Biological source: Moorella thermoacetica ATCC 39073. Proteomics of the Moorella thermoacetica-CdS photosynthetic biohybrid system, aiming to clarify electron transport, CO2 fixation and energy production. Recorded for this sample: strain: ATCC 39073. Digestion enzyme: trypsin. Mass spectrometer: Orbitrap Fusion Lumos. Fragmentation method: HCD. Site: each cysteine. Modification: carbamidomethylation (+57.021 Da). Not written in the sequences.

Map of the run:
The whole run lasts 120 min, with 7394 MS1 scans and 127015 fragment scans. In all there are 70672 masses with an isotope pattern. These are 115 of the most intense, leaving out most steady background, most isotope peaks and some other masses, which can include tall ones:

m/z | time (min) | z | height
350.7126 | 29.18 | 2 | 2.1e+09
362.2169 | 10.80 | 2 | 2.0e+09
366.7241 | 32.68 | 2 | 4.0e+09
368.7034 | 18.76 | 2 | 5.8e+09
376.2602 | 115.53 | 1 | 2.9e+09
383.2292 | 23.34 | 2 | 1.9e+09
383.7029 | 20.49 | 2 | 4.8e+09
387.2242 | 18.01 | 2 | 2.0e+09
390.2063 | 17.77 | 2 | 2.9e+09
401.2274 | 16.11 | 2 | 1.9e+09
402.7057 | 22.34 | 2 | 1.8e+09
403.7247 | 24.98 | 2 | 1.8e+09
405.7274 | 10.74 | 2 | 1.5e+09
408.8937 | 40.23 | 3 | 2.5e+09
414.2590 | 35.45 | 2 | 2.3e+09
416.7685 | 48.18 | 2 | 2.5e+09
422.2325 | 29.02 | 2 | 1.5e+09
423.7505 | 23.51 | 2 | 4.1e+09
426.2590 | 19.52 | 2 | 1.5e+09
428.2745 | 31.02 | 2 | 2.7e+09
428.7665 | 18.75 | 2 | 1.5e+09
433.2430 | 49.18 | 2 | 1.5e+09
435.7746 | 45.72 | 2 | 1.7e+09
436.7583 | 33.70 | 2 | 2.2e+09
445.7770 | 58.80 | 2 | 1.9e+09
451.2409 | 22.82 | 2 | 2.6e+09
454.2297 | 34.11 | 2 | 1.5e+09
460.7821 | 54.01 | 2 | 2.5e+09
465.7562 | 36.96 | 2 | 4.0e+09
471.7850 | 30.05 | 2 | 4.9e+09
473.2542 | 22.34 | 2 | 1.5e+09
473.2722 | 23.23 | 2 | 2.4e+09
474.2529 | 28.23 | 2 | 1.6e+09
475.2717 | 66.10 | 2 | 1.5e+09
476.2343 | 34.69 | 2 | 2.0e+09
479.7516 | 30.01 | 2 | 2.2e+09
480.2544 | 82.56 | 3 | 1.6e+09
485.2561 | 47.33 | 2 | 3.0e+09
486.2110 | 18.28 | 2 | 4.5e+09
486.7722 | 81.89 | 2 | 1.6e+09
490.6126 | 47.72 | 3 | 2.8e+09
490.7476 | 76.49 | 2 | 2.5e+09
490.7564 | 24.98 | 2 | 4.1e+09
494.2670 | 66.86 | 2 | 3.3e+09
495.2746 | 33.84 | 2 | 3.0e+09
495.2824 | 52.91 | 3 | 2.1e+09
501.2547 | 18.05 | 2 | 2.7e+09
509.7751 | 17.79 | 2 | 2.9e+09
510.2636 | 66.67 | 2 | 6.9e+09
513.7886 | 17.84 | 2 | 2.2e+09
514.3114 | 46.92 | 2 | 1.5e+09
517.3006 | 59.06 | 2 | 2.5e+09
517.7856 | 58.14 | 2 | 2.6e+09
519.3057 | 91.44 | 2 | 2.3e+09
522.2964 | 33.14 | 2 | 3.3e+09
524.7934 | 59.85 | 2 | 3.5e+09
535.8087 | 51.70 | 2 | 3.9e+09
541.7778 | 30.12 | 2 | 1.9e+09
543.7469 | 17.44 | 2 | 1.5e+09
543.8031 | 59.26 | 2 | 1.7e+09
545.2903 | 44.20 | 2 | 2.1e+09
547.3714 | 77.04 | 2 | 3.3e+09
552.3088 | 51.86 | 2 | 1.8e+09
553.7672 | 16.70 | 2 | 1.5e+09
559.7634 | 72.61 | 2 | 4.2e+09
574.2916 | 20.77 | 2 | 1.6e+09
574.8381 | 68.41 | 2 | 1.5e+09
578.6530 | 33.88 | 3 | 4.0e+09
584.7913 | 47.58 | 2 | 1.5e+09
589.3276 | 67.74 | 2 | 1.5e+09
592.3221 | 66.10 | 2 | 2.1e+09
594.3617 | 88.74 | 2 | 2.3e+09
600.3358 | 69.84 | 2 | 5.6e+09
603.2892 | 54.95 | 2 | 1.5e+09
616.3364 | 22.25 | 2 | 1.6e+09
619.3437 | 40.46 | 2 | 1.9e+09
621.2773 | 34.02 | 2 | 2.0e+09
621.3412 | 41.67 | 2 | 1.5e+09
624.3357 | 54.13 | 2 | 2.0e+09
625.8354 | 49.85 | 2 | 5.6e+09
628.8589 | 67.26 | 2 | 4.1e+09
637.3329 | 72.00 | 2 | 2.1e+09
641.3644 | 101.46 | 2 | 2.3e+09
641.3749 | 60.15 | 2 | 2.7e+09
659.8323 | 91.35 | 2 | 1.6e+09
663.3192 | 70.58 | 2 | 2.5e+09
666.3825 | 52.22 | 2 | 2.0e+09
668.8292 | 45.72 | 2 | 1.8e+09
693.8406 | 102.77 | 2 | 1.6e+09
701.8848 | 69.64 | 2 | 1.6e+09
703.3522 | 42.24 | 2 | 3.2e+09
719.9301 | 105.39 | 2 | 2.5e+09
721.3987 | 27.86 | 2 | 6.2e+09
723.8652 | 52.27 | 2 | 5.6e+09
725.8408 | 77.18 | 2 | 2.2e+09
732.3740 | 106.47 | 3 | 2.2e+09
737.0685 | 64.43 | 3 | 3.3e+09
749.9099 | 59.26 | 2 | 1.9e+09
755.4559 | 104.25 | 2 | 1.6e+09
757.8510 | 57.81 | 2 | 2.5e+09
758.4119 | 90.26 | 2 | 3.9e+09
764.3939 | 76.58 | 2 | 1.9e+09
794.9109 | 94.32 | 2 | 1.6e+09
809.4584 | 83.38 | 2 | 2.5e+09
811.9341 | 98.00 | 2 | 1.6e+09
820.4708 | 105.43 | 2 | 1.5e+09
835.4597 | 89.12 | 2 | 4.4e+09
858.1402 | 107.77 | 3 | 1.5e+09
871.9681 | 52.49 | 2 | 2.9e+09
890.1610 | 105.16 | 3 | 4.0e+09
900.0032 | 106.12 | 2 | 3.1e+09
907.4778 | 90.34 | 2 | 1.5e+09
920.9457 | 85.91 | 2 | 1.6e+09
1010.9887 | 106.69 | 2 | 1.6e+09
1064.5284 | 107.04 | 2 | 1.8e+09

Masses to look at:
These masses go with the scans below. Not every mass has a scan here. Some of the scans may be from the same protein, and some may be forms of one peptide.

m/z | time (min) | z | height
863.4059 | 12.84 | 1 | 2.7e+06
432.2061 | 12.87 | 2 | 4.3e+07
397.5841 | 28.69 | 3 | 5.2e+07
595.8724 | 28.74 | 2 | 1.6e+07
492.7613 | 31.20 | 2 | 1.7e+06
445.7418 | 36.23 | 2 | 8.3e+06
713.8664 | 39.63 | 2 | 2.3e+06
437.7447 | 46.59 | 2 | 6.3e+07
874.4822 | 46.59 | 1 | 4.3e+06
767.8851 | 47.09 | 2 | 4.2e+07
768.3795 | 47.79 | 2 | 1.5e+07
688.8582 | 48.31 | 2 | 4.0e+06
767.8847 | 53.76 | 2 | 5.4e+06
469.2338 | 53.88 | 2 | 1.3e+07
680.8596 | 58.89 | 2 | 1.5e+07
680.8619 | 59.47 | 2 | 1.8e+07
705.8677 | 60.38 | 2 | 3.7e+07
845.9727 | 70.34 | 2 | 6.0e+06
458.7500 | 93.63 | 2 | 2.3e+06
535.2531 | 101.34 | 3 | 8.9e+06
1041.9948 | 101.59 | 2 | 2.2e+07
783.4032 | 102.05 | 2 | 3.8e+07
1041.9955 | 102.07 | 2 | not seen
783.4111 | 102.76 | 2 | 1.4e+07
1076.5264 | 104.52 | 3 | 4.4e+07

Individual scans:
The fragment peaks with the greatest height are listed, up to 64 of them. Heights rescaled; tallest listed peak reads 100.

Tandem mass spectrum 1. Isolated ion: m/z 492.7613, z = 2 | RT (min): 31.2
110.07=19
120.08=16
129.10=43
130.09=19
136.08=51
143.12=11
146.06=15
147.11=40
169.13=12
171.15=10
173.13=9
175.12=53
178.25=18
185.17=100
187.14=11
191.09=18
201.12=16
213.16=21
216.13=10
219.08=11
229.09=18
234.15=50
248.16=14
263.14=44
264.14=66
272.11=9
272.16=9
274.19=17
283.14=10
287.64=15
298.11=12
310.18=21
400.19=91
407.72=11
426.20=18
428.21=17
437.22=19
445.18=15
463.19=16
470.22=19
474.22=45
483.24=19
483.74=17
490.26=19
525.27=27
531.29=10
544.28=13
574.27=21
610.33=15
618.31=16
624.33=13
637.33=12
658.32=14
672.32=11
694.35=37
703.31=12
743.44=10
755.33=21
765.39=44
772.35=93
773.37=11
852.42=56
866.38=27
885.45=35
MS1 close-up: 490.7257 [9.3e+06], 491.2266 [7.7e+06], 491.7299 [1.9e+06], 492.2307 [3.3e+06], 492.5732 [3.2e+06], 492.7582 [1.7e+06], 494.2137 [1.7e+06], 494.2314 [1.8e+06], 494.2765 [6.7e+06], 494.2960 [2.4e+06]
Annotated peaks: {"147.11": "y1", "310.18": "y2", "544.28": "y4", "658.32": "y5", "885.45": "y7", "213.16": "b2", "129.10": "y1-H2O", "130.09": "y1-NH3", "755.33": "y6-NH3", "185.17": "a2", "463.19": "NNSF internal", "120.08": "Imm-F", "136.08": "Imm-Y"}
Match: VINNSFYK, 90%
Protein: SLH domain-containing protein (Moth_0656, Q2RKQ5)

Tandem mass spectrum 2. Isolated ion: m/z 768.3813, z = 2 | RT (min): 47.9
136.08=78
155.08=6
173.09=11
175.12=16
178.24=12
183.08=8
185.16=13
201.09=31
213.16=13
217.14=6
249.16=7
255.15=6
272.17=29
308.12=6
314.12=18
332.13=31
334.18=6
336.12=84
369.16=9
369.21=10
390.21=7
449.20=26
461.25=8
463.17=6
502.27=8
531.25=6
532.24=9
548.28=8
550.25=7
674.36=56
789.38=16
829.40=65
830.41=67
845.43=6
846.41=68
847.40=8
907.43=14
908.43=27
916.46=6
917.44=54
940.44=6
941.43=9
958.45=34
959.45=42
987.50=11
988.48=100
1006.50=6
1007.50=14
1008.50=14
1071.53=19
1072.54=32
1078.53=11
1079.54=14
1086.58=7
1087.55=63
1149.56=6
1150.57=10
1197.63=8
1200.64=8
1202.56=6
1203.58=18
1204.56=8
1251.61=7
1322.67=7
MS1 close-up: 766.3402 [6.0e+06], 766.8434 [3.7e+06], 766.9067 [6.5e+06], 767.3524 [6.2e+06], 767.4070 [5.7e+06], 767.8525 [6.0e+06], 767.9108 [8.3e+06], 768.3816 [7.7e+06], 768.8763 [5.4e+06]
Annotated peaks: {"175.12": "y1", "390.21": "y4", "674.36": "y7", "789.38": "y8", "846.41": "y9", "917.44": "y10", "988.48": "y11", "1087.55": "y12", "1200.64": "y13", "336.12": "b3", "449.20": "b4", "1203.58": "b13", "308.12": "a3", "185.16": "IV-CO internal", "213.16": "IV internal", "334.18": "GYI internal", "136.08": "Imm-Y"}
Match: DGYIVAAGN(deam)NVAGSAR, 98%
Protein: Amidohydrolase (Moth_0460, Q2RL98)

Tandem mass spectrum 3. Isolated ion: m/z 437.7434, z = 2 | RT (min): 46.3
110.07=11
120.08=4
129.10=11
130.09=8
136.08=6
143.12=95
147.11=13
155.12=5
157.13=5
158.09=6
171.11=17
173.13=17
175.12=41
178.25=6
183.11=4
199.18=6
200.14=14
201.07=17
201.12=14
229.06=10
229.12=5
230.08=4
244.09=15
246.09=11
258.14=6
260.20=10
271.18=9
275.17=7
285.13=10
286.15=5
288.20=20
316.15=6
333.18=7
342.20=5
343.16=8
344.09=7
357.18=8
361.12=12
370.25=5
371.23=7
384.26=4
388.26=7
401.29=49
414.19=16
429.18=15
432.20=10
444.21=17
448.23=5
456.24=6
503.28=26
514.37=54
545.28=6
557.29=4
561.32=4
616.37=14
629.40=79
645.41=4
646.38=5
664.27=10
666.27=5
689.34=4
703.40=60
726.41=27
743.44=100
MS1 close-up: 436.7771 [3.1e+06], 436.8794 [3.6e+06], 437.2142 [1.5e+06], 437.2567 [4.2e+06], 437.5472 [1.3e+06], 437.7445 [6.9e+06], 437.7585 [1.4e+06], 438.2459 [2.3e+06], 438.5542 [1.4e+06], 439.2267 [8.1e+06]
Annotated peaks: {"175.12": "y1", "288.20": "y2", "401.29": "y3", "514.37": "y4", "629.40": "y5", "743.44": "y6", "246.09": "b2", "361.12": "b3", "158.09": "y1-NH3", "271.18": "y2-NH3", "384.26": "y3-NH3", "726.41": "y6-NH3", "229.06": "b2-NH3", "344.09": "b3-NH3", "201.12": "DL-CO internal", "229.12": "DL internal", "230.08": "ND internal", "342.20": "DLL internal", "343.16": "NDL internal", "456.24": "NDLL internal"}
Match: MNDLLIR, 99%
Protein: Amidohydrolase (Moth_0460, Q2RL98)
Looks chimeric with: GLSLDQIK, charge 2, m/z 437.26; its peaks: y1 147.11, b2 171.11, b3 258.14, y2 260.20, b4 371.23, y3 388.26, y4 503.28, y5 616.37, y6 703.40

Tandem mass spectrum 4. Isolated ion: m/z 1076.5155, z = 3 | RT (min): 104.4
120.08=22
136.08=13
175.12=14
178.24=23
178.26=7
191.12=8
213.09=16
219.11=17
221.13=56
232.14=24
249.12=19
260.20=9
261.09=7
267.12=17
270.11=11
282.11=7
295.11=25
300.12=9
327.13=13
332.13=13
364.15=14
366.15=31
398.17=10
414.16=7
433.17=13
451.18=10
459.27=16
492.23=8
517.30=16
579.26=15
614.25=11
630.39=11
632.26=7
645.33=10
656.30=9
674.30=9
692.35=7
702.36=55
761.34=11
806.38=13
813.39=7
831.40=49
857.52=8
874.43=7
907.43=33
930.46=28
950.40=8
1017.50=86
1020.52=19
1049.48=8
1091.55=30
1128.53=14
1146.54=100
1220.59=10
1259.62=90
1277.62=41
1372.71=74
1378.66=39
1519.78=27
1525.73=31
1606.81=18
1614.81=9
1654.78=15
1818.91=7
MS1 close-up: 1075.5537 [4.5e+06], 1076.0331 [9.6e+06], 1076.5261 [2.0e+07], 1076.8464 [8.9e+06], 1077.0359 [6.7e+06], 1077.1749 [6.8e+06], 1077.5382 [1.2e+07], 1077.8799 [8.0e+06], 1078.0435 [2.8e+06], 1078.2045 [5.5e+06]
Annotated peaks: {"260.20": "y2", "517.30": "y5", "630.39": "y6", "857.52": "y8", "1614.81": "y14", "249.12": "b2", "364.15": "b3", "451.18": "b4", "433.17": "b4-H2O", "221.13": "a2", "120.08": "Imm-F", "136.08": "Imm-Y"}
Match: TFDSITFSDQSHFVYDNTTYNLLGAEIK as its M+1 isotope, 90%
Protein: SLH domain-containing protein (Moth_0656, Q2RKQ5)

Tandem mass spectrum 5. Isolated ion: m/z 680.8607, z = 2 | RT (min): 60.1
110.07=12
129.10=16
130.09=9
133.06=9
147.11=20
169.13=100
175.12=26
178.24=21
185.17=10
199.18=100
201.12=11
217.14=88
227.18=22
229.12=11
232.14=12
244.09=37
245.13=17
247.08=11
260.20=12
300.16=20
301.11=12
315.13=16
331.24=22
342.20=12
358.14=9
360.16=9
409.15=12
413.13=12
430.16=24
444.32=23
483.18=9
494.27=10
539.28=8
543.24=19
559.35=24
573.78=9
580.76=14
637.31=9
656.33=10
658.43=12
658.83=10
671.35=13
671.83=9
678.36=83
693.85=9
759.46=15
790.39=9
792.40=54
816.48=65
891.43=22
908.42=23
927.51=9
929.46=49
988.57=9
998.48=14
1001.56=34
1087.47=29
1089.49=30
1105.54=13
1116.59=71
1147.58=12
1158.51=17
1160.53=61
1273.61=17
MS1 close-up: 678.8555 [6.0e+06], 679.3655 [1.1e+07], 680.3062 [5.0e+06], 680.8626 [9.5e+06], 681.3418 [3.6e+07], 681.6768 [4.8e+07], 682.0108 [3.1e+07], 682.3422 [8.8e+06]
Annotated peaks: {"147.11": "y1", "260.20": "y2", "331.24": "y3", "444.32": "y4", "559.35": "y5", "759.46": "y7", "816.48": "y8", "1001.56": "y10", "1116.59": "y11", "245.13": "b2", "360.16": "b3", "129.10": "y1-H2O", "130.09": "y1-NH3", "927.51": "y9-NH3", "217.14": "a2", "300.16": "DIA internal", "301.11": "DGQ internal", "358.14": "DGQG internal"}
Match: LMDGQGTVDIAIK, 99%
Protein: Amidohydrolase (Moth_0460, Q2RL98)

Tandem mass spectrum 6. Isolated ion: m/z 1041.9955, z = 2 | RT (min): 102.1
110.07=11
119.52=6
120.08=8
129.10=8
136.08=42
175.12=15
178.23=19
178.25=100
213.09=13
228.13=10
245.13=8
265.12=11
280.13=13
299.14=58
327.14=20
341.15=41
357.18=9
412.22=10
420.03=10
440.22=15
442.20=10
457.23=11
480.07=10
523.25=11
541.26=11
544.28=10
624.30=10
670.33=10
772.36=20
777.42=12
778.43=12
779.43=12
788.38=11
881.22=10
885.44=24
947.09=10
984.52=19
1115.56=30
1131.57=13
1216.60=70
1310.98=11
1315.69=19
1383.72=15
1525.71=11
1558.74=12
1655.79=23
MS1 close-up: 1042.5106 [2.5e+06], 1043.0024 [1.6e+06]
Annotated peaks: {"544.28": "y4", "772.36": "y6", "885.44": "y7", "984.52": "y8", "1115.56": "y9", "1216.60": "y10", "1315.69": "y11", "1558.74": "y13", "1655.79": "y14", "327.14": "b2", "129.10": "y1-H2O", "440.22": "y3-NH3", "299.14": "a2", "213.09": "PD internal", "228.13": "QV internal", "265.12": "YT internal", "341.15": "PDQ internal", "541.26": "PDQVT internal", "120.08": "Imm-F", "136.08": "Imm-Y"}
Match: YYTPDQVTMVINNSFYK, 99%
Protein: SLH domain-containing protein (Moth_0656, Q2RKQ5)

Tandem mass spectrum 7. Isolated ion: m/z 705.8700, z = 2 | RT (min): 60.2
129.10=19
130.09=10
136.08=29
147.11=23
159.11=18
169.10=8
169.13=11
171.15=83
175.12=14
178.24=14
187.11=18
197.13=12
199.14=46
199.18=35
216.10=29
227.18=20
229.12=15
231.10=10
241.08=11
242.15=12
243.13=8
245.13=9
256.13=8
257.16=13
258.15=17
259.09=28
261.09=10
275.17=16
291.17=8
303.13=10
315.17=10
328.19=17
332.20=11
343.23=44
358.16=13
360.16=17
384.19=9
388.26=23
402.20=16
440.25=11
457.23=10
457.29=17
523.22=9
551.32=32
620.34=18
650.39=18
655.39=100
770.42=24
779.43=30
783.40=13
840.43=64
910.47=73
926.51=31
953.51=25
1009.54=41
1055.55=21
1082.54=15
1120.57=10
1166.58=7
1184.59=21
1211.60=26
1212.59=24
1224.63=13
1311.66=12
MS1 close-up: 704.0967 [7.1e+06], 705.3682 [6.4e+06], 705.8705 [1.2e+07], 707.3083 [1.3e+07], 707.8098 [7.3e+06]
Annotated peaks: {"147.11": "y1", "275.17": "y2", "388.26": "y3", "551.32": "y4", "650.39": "y5", "779.43": "y6", "910.47": "y7", "1009.54": "y8", "1224.63": "y10", "1311.66": "y11", "187.11": "b2", "402.20": "b4", "129.10": "y1-H2O", "130.09": "y1-NH3", "257.16": "y2-H2O", "258.15": "y2-NH3", "1120.57": "y9-NH3", "169.10": "b2-H2O", "256.13": "b3-H2O", "384.19": "b4-H2O", "159.11": "a2", "303.13": "SSQ internal", "315.17": "SQV internal", "360.16": "VME internal", "523.22": "MEVY internal", "136.08": "Imm-Y"}
Match: VSSQVMEVYLQK, 99%
Protein: SLH domain-containing protein (Moth_0656, Q2RKQ5)
Looks chimeric with: VVEEIGYYNPVK, charge 2, m/z 705.37; its peaks: b2 199.14, b3 328.19, y3 343.23, b4 457.23, y5 620.34, y6 783.40, y7 840.43, y8 953.51, y10 1211.60

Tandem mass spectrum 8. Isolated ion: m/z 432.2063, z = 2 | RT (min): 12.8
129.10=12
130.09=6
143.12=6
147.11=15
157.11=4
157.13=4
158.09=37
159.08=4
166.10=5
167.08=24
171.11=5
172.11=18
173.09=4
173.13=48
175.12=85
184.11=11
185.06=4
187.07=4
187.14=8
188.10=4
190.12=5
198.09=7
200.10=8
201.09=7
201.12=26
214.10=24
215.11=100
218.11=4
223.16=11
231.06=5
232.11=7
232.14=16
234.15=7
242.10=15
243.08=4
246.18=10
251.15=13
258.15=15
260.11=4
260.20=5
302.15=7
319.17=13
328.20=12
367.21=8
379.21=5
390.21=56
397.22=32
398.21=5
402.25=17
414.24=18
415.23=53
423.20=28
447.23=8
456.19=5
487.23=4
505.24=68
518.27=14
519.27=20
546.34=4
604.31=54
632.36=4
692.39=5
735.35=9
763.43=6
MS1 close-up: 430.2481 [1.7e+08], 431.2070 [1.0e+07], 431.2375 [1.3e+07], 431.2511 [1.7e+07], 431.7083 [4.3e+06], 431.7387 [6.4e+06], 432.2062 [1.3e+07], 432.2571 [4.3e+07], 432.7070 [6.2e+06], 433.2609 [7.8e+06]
Annotated peaks: {"175.12": "y1", "232.14": "y2", "319.17": "y3", "390.21": "y4", "505.24": "y5", "604.31": "y6", "735.35": "y7", "260.11": "b2", "157.11": "y1-H2O", "158.09": "y1-NH3", "215.11": "y2-NH3", "302.15": "y3-NH3", "487.23": "y5-H2O", "242.10": "b2-H2O", "243.08": "b2-NH3", "456.19": "b4-H2O", "232.11": "a2", "423.20": "precursor-H2O^2", "159.08": "AS internal", "187.07": "DA internal"}
Match: QMVDASGR, 99%
Protein: Amidohydrolase (Moth_0460, Q2RL98)

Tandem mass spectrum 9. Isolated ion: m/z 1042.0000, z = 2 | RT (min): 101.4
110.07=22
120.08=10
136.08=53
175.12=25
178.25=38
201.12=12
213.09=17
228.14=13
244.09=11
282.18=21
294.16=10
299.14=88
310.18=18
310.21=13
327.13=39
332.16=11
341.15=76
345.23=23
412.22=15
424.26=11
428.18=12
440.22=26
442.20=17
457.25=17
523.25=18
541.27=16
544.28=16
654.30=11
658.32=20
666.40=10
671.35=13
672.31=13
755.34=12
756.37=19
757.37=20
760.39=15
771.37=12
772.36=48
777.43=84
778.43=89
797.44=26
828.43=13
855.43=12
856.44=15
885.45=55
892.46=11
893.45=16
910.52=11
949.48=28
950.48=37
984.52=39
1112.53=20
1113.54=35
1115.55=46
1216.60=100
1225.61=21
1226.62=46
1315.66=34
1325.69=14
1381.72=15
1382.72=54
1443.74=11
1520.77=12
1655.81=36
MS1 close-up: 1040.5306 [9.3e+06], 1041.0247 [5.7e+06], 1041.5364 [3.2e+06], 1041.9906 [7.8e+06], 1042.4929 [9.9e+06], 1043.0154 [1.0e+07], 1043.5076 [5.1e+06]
The same precursor as scan 6. Shared peaks include scan 6's y4, y6, y7, y8, y9, y10, y11 and y14.
Annotated peaks: {"310.18": "y2", "457.25": "y3", "544.28": "y4", "658.32": "y5", "772.36": "y6", "885.45": "y7", "984.52": "y8", "1115.55": "y9", "1216.60": "y10", "1315.66": "y11", "1443.74": "y12", "1655.81": "y14", "327.13": "b2", "428.18": "b3", "440.22": "y3-NH3", "755.34": "y6-NH3", "771.37": "y13-NH3^2", "299.14": "a2", "201.12": "VT internal", "213.09": "PD internal", "228.14": "QV internal", "244.09": "DQ internal", "332.16": "VTM internal", "341.15": "PDQ internal", "442.20": "TPDQ internal", "541.27": "PDQVT internal", "120.08": "Imm-F", "136.08": "Imm-Y"}
Match: YYTPDQVTMVINNSFYK, 99%
Protein: SLH domain-containing protein (Moth_0656, Q2RKQ5)

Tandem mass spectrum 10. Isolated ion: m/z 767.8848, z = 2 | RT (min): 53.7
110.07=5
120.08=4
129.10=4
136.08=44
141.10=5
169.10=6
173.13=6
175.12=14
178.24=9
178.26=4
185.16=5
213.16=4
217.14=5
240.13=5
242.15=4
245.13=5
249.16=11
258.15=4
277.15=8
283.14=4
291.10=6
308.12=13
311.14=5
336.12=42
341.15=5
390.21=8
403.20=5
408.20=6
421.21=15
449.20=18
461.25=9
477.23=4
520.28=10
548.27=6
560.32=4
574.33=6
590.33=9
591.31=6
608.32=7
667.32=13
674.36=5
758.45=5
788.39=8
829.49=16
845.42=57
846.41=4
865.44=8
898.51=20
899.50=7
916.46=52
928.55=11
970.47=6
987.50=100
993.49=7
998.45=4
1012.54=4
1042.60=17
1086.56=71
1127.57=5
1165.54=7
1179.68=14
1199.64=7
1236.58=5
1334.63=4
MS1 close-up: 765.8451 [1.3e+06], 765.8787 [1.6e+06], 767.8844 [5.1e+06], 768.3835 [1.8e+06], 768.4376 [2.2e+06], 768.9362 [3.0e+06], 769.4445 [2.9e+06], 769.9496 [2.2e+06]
Against scan 2, the neutral mass is about 0.99 Da lighter. The peaks in common include that scan's b3, b4, y1, y4 and y7. Shifted by that mass: scan 2's y8 to 788.39, y9 to 845.42, y10 to 916.46, y11 to 987.50, y12 to 1086.56.
Annotated peaks: {"175.12": "y1", "390.21": "y4", "560.32": "y6", "674.36": "y7", "788.39": "y8", "845.42": "y9", "916.46": "y10", "987.50": "y11", "1086.56": "y12", "1199.64": "y13", "336.12": "b3", "449.20": "b4", "548.27": "b5", "970.47": "y11-NH3", "308.12": "a3", "421.21": "a4", "520.28": "a5", "185.16": "IV-CO internal", "213.16": "IV internal", "242.15": "VAA internal", "249.16": "YI-CO internal", "277.15": "YI internal", "136.08": "Imm-Y"}
Match: DGYIVAAGNNVAGSAR, 99%
Protein: Amidohydrolase (Moth_0460, Q2RL98)

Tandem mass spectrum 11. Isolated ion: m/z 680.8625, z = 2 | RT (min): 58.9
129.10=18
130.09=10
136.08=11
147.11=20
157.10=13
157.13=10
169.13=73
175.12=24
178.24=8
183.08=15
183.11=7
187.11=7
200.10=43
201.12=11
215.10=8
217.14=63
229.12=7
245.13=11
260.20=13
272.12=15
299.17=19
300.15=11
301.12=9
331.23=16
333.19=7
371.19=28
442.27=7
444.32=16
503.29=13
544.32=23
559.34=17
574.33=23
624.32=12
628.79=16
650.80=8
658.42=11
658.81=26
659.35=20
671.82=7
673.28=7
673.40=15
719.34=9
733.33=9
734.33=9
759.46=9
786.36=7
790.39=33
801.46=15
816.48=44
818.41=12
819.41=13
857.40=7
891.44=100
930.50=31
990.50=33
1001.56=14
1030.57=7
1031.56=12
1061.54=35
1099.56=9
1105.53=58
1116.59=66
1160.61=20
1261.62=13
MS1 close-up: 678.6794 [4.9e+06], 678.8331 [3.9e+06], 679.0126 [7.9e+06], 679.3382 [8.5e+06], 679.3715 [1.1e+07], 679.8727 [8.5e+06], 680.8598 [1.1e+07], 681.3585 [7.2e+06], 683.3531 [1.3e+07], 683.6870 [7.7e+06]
Same precursor as scan 5. Shared peaks include scan 5's y2, y3, y4, y5, y7, y8, y10 and y11.
Annotated peaks: {"147.11": "y1", "260.20": "y2", "331.23": "y3", "444.32": "y4", "559.34": "y5", "658.42": "y6", "759.46": "y7", "816.48": "y8", "1001.56": "y10", "1116.59": "y11", "624.32": "y12^2", "245.13": "b2", "129.10": "y1-H2O", "130.09": "y1-NH3", "1099.56": "y11-NH3", "217.14": "a2", "301.12": "DGQ internal"}
Match: LMDGQGTVDIAIK, 99%
Protein: Amidohydrolase (Moth_0460, Q2RL98)
Looks chimeric with: VGVDVTMDQLQR, charge 2, m/z 680.85; its peaks: b2 157.10, y1 175.12, b4 371.19, y4 544.32, y5 659.35, y6 790.39, y7 891.44, y8 990.50, y9 1105.53, y11 1261.62

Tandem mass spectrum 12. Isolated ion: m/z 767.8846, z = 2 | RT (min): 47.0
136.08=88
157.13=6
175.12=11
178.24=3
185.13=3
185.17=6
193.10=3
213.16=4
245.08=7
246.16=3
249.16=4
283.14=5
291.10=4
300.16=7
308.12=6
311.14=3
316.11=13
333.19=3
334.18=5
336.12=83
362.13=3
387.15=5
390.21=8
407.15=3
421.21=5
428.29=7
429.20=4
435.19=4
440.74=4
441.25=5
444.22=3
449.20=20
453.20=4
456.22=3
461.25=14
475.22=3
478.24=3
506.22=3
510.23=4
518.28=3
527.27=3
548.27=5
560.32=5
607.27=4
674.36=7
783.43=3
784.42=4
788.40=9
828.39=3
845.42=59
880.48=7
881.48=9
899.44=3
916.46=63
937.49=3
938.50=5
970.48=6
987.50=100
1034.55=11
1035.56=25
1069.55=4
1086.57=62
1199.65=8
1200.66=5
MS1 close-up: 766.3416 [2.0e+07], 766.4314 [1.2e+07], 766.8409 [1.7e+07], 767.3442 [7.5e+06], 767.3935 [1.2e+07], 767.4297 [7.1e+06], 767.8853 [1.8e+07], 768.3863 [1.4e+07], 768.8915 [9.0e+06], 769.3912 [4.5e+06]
Same precursor as scan 10, but 7 min earlier. The peaks in common include that scan's y6, y7, y8, y9, y10, y11, y12 and y13.
Annotated peaks: {"175.12": "y1", "246.16": "y2", "333.19": "y3", "390.21": "y4", "461.25": "y5", "560.32": "y6", "674.36": "y7", "788.40": "y8", "845.42": "y9", "916.46": "y10", "987.50": "y11", "1086.57": "y12", "1199.65": "y13", "336.12": "b3", "449.20": "b4", "548.27": "b5", "444.22": "y5-NH3", "828.39": "y9-NH3", "899.44": "y10-NH3", "970.48": "y11-NH3", "1069.55": "y12-NH3", "308.12": "a3", "421.21": "a4", "185.17": "IV-CO internal", "213.16": "IV internal", "334.18": "GYI internal", "136.08": "Imm-Y"}
Match: DGYIVAAGNNVAGSAR, 99%
Protein: Amidohydrolase (Moth_0460, Q2RL98)
Looks chimeric with: AIDEAPGPPEEPALK, charge 2, m/z 767.39; its peaks: b2 185.13, b3 300.16, y4 428.29, b4 429.20, y8 880.48, y9 937.49, y10 1034.55

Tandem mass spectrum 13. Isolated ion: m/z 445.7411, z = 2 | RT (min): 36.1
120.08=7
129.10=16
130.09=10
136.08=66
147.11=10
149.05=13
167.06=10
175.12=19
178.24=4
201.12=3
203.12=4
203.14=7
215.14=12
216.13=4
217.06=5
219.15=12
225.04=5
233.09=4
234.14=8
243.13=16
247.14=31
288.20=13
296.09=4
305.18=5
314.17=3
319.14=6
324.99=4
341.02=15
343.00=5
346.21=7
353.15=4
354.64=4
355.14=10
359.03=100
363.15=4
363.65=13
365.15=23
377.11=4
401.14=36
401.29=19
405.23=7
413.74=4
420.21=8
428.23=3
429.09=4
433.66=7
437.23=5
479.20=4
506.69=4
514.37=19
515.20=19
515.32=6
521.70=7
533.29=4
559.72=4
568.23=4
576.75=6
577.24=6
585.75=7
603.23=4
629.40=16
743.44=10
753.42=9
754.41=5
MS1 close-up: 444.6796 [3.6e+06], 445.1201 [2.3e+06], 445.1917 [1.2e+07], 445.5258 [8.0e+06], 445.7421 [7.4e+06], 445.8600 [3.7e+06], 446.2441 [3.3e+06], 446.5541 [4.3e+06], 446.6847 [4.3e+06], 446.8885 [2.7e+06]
Relative to scan 3, this peptide measures about 16.00 Da heavier. The peaks in common include that scan's y1, y2, y3, y4, y5 and y6. Moved by the same mass: that scan's b3 to 377.11.
Annotated peaks: {"175.12": "y1", "288.20": "y2", "401.29": "y3", "514.37": "y4", "629.40": "y5", "743.44": "y6", "377.11": "b3", "413.74": "precursor-CH4SO^2", "437.23": "precursor-NH3^2"}
Match: M(ox)NDLLIR, 90%
Protein: Amidohydrolase (Moth_0460, Q2RL98)

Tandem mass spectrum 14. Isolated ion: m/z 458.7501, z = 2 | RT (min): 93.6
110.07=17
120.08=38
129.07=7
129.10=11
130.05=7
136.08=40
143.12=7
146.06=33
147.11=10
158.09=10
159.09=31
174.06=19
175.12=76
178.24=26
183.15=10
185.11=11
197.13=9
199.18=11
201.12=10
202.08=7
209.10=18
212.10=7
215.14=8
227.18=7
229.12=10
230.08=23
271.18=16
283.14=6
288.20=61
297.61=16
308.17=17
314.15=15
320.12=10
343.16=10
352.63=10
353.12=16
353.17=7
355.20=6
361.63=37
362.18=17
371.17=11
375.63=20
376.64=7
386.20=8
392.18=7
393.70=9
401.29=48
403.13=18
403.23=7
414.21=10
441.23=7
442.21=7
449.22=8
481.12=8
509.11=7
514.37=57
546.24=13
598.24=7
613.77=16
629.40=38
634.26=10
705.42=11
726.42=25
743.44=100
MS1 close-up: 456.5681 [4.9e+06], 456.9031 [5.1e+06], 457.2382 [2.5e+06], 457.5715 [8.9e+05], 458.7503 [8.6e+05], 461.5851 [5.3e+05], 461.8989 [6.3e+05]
Relative to scan 3, this peptide measures about 42.01 Da heavier. The peaks in common include scan 3's y1, y2, y3, y4, y5 and y6. Moved by the same mass: that scan's b3 to 403.13.
Annotated peaks: {"175.12": "y1", "288.20": "y2", "401.29": "y3", "514.37": "y4", "629.40": "y5", "743.44": "y6", "174.06": "b1", "403.13": "b3", "158.09": "y1-NH3", "271.18": "y2-NH3", "726.42": "y6-NH3", "146.06": "a1", "199.18": "LL-CO internal", "201.12": "DL-CO internal", "202.08": "ND-CO internal", "227.18": "LL internal", "229.12": "DL internal", "230.08": "ND internal", "343.16": "NDL internal"}
Match: (ac)-MNDLLIR, 99%
Protein: Amidohydrolase (Moth_0460, Q2RL98)

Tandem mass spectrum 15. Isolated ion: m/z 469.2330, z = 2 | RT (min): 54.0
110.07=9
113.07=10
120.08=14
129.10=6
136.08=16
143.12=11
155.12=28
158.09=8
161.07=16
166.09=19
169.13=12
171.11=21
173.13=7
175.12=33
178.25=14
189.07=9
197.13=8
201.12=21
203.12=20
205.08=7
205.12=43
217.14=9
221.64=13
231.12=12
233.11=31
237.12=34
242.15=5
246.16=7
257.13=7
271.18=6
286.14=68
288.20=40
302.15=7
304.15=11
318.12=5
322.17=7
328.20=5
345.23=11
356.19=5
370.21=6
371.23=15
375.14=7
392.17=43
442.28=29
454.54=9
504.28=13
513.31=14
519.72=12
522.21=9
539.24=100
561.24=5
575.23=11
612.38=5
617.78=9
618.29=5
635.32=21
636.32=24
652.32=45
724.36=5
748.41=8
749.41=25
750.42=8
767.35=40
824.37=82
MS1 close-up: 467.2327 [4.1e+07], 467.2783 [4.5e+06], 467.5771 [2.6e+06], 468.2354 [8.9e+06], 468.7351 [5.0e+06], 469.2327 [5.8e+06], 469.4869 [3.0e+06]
Annotated peaks: {"175.12": "y1", "392.17": "y3", "539.24": "y4", "652.32": "y5", "767.35": "y6", "824.37": "y7", "171.11": "b2", "286.14": "b3", "158.09": "y1-NH3", "318.12": "y2-NH3", "375.14": "y3-NH3", "522.21": "y4-NH3", "143.12": "a2", "120.08": "Imm-F"}
Match: LGDIFGCR, 99%
Protein: SLH domain-containing protein (Moth_0656, Q2RKQ5)

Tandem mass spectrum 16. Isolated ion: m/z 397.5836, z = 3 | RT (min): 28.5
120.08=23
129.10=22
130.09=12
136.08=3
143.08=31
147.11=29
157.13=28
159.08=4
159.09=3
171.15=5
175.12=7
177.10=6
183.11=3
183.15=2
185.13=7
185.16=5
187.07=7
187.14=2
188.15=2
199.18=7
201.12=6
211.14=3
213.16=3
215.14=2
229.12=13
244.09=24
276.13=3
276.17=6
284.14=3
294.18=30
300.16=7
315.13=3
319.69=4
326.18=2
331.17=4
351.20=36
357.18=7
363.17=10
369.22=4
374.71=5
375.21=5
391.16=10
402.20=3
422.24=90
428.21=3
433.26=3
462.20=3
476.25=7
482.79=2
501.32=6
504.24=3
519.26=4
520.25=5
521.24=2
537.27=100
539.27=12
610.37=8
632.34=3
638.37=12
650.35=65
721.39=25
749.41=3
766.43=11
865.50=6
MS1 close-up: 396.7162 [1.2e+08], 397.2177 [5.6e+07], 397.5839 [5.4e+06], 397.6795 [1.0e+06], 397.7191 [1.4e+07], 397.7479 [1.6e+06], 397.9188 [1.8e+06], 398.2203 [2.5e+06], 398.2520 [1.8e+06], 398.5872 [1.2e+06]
Annotated peaks: {"175.12": "y1", "501.32": "y4", "638.37": "y5", "319.69": "y5^2", "766.43": "y6", "865.50": "y7", "482.79": "y8^2", "749.41": "y6-NH3", "375.21": "y6-NH3^2", "199.18": "a2"}
Match: ILVVQHNVIR, 90%
Protein: SLH domain-containing protein (Moth_0656, Q2RKQ5)
Looks chimeric with: AAIDAGFK, charge 2, m/z 396.72; its peaks: b2 143.08, y1 147.11, y2 294.18, y3 351.20, y4 422.24, y5 537.27, y6 650.35, y7 721.39

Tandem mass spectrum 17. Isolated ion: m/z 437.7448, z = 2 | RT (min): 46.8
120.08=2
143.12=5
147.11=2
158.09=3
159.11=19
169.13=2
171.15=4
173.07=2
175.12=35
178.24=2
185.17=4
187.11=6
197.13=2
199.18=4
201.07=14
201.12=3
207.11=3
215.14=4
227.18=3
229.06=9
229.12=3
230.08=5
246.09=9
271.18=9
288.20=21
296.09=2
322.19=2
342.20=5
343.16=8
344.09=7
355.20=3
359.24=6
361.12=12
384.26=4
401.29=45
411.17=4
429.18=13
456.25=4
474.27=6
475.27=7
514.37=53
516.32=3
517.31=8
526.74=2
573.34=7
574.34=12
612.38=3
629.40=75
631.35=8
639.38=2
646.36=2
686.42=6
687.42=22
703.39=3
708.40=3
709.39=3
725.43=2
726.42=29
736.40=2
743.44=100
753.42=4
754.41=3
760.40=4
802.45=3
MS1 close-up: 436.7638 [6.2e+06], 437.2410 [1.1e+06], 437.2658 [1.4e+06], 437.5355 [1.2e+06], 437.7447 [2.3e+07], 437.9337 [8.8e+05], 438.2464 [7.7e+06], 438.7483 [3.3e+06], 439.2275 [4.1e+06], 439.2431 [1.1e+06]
Same precursor as scan 3 and at about the same time. The peaks in common include that scan's b2, b3, y1, y2, y3, y4, y5 and y6.
Annotated peaks: {"175.12": "y1", "288.20": "y2", "401.29": "y3", "514.37": "y4", "629.40": "y5", "743.44": "y6", "246.09": "b2", "361.12": "b3", "158.09": "y1-NH3", "271.18": "y2-NH3", "384.26": "y3-NH3", "612.38": "y5-NH3", "725.43": "y6-H2O", "726.42": "y6-NH3", "229.06": "b2-NH3", "344.09": "b3-NH3", "199.18": "LL-CO internal", "201.12": "DL-CO internal", "227.18": "LL internal", "229.12": "DL internal", "230.08": "ND internal", "342.20": "DLL internal", "343.16": "NDL internal", "456.25": "NDLL internal"}
Match: MNDLLIR, 99%
Protein: Amidohydrolase (Moth_0460, Q2RL98)

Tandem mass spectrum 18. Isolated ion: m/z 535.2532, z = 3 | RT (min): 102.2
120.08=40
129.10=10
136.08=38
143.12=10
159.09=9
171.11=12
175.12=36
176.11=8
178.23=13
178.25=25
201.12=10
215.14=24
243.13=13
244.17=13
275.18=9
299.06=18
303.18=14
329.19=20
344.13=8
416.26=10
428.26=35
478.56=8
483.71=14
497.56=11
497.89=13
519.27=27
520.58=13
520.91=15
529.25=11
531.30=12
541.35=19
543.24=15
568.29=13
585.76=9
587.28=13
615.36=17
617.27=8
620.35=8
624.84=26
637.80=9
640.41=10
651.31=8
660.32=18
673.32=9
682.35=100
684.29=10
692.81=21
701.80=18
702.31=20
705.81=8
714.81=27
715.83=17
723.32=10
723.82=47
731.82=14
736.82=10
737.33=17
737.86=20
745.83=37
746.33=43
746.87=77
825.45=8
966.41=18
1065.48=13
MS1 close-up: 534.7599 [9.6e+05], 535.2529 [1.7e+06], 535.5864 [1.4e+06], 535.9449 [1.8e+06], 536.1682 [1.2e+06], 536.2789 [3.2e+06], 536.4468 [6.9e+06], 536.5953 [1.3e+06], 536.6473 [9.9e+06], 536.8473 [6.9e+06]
Annotated peaks: no ion series assigned
Match: no peptide assigned

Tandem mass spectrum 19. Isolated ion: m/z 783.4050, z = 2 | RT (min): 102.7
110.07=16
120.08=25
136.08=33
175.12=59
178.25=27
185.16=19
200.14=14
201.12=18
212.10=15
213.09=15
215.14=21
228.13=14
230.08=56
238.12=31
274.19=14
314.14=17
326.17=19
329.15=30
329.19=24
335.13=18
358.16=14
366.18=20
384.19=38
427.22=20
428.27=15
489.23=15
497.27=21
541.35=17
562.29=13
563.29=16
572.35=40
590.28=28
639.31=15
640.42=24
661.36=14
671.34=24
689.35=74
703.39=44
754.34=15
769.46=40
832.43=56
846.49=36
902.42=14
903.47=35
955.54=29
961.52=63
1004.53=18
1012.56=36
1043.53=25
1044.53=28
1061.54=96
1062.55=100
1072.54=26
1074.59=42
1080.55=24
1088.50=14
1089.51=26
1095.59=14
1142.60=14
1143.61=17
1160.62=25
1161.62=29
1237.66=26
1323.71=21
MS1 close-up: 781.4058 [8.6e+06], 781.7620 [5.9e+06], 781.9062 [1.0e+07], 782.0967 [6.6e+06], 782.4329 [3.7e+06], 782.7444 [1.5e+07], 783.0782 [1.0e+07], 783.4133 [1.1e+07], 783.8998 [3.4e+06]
Annotated peaks: {"175.12": "y1", "832.43": "y7", "1080.55": "y9", "1062.55": "y9-H2O", "1161.62": "y10-H2O", "689.35": "y12-H2O^2", "120.08": "Imm-F"}
Match: IGDTVFTVVDSAWR, 60%
Protein: SLH domain-containing protein (Moth_0656, Q2RKQ5), if the peptide is right

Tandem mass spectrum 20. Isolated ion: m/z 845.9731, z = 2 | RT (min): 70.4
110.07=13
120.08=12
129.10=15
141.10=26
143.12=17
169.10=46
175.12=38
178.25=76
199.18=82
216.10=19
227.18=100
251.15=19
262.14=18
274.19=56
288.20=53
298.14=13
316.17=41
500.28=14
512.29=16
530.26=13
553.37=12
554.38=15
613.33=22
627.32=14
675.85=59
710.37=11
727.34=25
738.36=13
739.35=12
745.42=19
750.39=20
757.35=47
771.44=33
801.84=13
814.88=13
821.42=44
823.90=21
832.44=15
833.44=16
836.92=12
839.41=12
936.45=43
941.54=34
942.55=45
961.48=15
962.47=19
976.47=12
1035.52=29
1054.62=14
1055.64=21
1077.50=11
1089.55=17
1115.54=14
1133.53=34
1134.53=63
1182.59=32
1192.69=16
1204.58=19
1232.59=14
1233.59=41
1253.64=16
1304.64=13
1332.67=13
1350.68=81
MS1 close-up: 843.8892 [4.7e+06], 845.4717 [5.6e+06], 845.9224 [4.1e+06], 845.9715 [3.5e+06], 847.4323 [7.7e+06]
Annotated peaks: {"262.14": "y2", "512.29": "y4", "613.33": "y5", "750.39": "y6", "821.42": "y7", "936.45": "y8", "1035.52": "y9", "1182.59": "y10", "1253.64": "y11", "627.32": "y11^2", "1350.68": "y12", "675.85": "y12^2", "227.18": "b2", "129.10": "y1-H2O", "1332.67": "y12-H2O", "199.18": "a2", "316.17": "PAF internal", "530.26": "PAFVD internal", "110.07": "Imm-H", "120.08": "Imm-F"}
Match: LLIPAFVDAHTHLDK as its M+1 isotope, 99%
Protein: Amidohydrolase (Moth_0460, Q2RL98)

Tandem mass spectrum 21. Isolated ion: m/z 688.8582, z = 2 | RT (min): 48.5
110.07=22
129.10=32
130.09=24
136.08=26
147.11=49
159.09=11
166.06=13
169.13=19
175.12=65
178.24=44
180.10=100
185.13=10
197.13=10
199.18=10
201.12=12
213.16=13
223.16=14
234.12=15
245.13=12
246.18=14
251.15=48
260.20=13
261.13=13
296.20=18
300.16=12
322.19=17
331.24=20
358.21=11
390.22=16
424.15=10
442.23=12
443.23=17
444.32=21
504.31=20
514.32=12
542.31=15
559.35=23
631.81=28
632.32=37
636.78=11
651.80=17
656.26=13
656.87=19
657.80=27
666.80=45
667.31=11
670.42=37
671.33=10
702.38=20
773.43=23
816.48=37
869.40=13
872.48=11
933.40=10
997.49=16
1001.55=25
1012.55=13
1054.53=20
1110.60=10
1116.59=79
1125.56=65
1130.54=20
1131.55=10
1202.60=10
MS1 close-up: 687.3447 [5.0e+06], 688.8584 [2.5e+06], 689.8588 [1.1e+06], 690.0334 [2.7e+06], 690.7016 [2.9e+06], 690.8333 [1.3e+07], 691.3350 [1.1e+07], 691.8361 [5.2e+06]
Relative to scan 11, the neutral mass is about 15.99 Da heavier. Shared peaks include scan 11's y1, y2, y3, y4, y5, y8, y10 and y11. Moved by the same mass, divided by the ion's charge: that scan's b2 to 261.13, y12^2 to 632.32.
Annotated peaks: {"147.11": "y1", "260.20": "y2", "331.24": "y3", "444.32": "y4", "559.35": "y5", "816.48": "y8", "1001.55": "y10", "1116.59": "y11", "632.32": "y12^2", "261.13": "b2", "933.40": "b9", "129.10": "y1-H2O", "130.09": "y1-NH3", "542.31": "y5-NH3", "197.13": "b2-CH4SO", "869.40": "b9-CH4SO", "300.16": "DIA internal"}
Match: LM(ox)DGQGTVDIAIK, 99%
Protein: Amidohydrolase (Moth_0460, Q2RL98)

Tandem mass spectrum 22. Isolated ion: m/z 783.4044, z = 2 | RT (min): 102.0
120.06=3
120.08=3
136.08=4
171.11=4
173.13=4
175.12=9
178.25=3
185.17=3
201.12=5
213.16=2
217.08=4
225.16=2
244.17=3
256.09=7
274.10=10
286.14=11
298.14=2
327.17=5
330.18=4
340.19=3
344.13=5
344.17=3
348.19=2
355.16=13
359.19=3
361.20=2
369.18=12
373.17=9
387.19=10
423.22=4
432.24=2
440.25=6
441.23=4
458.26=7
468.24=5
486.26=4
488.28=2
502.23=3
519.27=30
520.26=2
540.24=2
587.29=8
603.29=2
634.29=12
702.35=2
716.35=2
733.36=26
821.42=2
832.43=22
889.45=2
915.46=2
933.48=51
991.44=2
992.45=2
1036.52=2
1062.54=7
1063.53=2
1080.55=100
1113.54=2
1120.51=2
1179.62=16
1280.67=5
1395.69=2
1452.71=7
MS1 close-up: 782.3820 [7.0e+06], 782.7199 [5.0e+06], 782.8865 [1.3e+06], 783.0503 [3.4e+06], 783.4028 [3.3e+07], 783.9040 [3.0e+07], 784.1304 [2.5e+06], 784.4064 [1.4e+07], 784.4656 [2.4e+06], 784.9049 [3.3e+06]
Annotated peaks: {"175.12": "y1", "361.20": "y2", "432.24": "y3", "519.27": "y4", "634.29": "y5", "733.36": "y6", "832.43": "y7", "933.48": "y8", "1080.55": "y9", "1179.62": "y10", "1280.67": "y11", "1395.69": "y12", "1452.71": "y13", "171.11": "b2", "286.14": "b3", "387.19": "b4", "486.26": "b5", "344.17": "y2-NH3", "915.46": "y8-H2O", "1062.54": "y9-H2O", "1063.53": "y9-NH3", "369.18": "b4-H2O", "468.24": "b5-H2O", "359.19": "a4", "458.26": "a5", "173.13": "TV-CO internal", "201.12": "TV internal", "217.08": "DT internal", "256.09": "GDT-H2O internal", "274.10": "GDT internal", "330.18": "TVF-H2O internal", "348.19": "TVF internal", "373.17": "GDTV internal", "120.08": "Imm-F"}
Match: IGDTVFTVVDSAWR, 99%
Protein: SLH domain-containing protein (Moth_0656, Q2RKQ5)

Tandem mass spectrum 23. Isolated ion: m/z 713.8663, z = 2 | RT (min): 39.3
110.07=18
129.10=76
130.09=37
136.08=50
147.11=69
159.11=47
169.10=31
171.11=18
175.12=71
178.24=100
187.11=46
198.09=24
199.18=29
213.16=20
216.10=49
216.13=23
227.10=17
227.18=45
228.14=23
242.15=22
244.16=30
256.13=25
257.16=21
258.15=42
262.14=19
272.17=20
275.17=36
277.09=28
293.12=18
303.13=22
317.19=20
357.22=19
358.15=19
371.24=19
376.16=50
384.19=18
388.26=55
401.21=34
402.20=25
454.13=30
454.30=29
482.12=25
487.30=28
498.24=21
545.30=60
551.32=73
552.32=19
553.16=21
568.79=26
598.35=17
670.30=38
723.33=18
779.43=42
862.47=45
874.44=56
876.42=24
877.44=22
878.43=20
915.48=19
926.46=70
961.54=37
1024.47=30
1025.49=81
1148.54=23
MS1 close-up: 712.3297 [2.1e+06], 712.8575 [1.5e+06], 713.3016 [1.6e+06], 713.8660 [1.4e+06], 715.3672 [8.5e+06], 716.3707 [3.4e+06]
Against scan 7, the neutral mass is about 15.99 Da heavier. Shared peaks include that scan's b2, b4, y1, y2, y3, y4 and y6. Moved by the same mass: scan 7's y7 to 926.46.
Annotated peaks: {"147.11": "y1", "275.17": "y2", "388.26": "y3", "551.32": "y4", "779.43": "y6", "926.46": "y7", "187.11": "b2", "402.20": "b4", "876.42": "b8", "129.10": "y1-H2O", "130.09": "y1-NH3", "257.16": "y2-H2O", "258.15": "y2-NH3", "371.24": "y3-NH3", "862.47": "y7-CH4SO", "961.54": "y8-CH4SO", "568.79": "y9-NH3^2", "169.10": "b2-H2O", "256.13": "b3-H2O", "384.19": "b4-H2O", "159.11": "a2", "303.13": "SSQ internal", "358.15": "VM(ox)E-H2O internal", "376.16": "VM(ox)E internal", "136.08": "Imm-Y"}
Match: VSSQVM(ox)EVYLQK, 99%
Protein: SLH domain-containing protein (Moth_0656, Q2RKQ5)

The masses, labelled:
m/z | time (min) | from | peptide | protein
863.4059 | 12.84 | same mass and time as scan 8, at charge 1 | QMVDASGR | Amidohydrolase (Q2RL98)
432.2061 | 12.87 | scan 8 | QMVDASGR | Amidohydrolase (Q2RL98)
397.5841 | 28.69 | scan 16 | ILVVQHNVIR | SLH domain-containing protein (Q2RKQ5)
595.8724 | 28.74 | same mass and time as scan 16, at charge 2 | ILVVQHNVIR | SLH domain-containing protein (Q2RKQ5)
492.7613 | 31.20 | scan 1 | VINNSFYK | SLH domain-containing protein (Q2RKQ5)
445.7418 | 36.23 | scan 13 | M(ox)NDLLIR | Amidohydrolase (Q2RL98)
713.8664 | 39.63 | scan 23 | VSSQVM(ox)EVYLQK | SLH domain-containing protein (Q2RKQ5)
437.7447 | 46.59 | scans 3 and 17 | MNDLLIR | Amidohydrolase (Q2RL98)
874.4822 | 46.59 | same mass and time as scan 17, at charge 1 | MNDLLIR | Amidohydrolase (Q2RL98)
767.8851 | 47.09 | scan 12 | DGYIVAAGNNVAGSAR | Amidohydrolase (Q2RL98)
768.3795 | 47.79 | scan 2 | DGYIVAAGN(deam)NVAGSAR | Amidohydrolase (Q2RL98)
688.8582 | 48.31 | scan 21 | LM(ox)DGQGTVDIAIK | Amidohydrolase (Q2RL98)
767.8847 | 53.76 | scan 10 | DGYIVAAGNNVAGSAR | Amidohydrolase (Q2RL98)
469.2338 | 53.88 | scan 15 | LGDIFGCR | SLH domain-containing protein (Q2RKQ5)
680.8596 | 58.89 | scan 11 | LMDGQGTVDIAIK | Amidohydrolase (Q2RL98)
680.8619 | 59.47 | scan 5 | LMDGQGTVDIAIK | Amidohydrolase (Q2RL98)
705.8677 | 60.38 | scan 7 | VSSQVMEVYLQK | SLH domain-containing protein (Q2RKQ5)
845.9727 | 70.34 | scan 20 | LLIPAFVDAHTHLDK as its M+1 isotope | Amidohydrolase (Q2RL98)
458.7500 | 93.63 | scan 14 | (ac)-MNDLLIR | Amidohydrolase (Q2RL98)
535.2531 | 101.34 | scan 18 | unknown | -
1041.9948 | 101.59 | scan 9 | YYTPDQVTMVINNSFYK | SLH domain-containing protein (Q2RKQ5)
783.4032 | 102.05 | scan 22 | IGDTVFTVVDSAWR | SLH domain-containing protein (Q2RKQ5)
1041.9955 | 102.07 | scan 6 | YYTPDQVTMVINNSFYK | SLH domain-containing protein (Q2RKQ5)
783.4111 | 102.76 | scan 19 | IGDTVFTVVDSAWR (uncertain) | SLH domain-containing protein (Q2RKQ5), if the peptide is right
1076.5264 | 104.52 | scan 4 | TFDSITFSDQSHFVYDNTTYNLLGAEIK as its M+1 isotope | SLH domain-containing protein (Q2RKQ5)

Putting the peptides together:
- Scans 1, 4, 6, 7, 9, 15, 16, 22 and 23: 7 peptides of SLH domain-containing protein (Moth_0656, Q2RKQ5). These scans cover residues 447-463, 513-522, 530-537 and 606-659 of its 660 residues. Scan 19 may belong here too.
- Scans 2, 3, 5, 8, 10, 11, 12, 13, 14, 17, 20 and 21: 5 peptides of Amidohydrolase (Moth_0460, Q2RL98). These scans cover residues 1-7 and 11-62 of its 407 residues.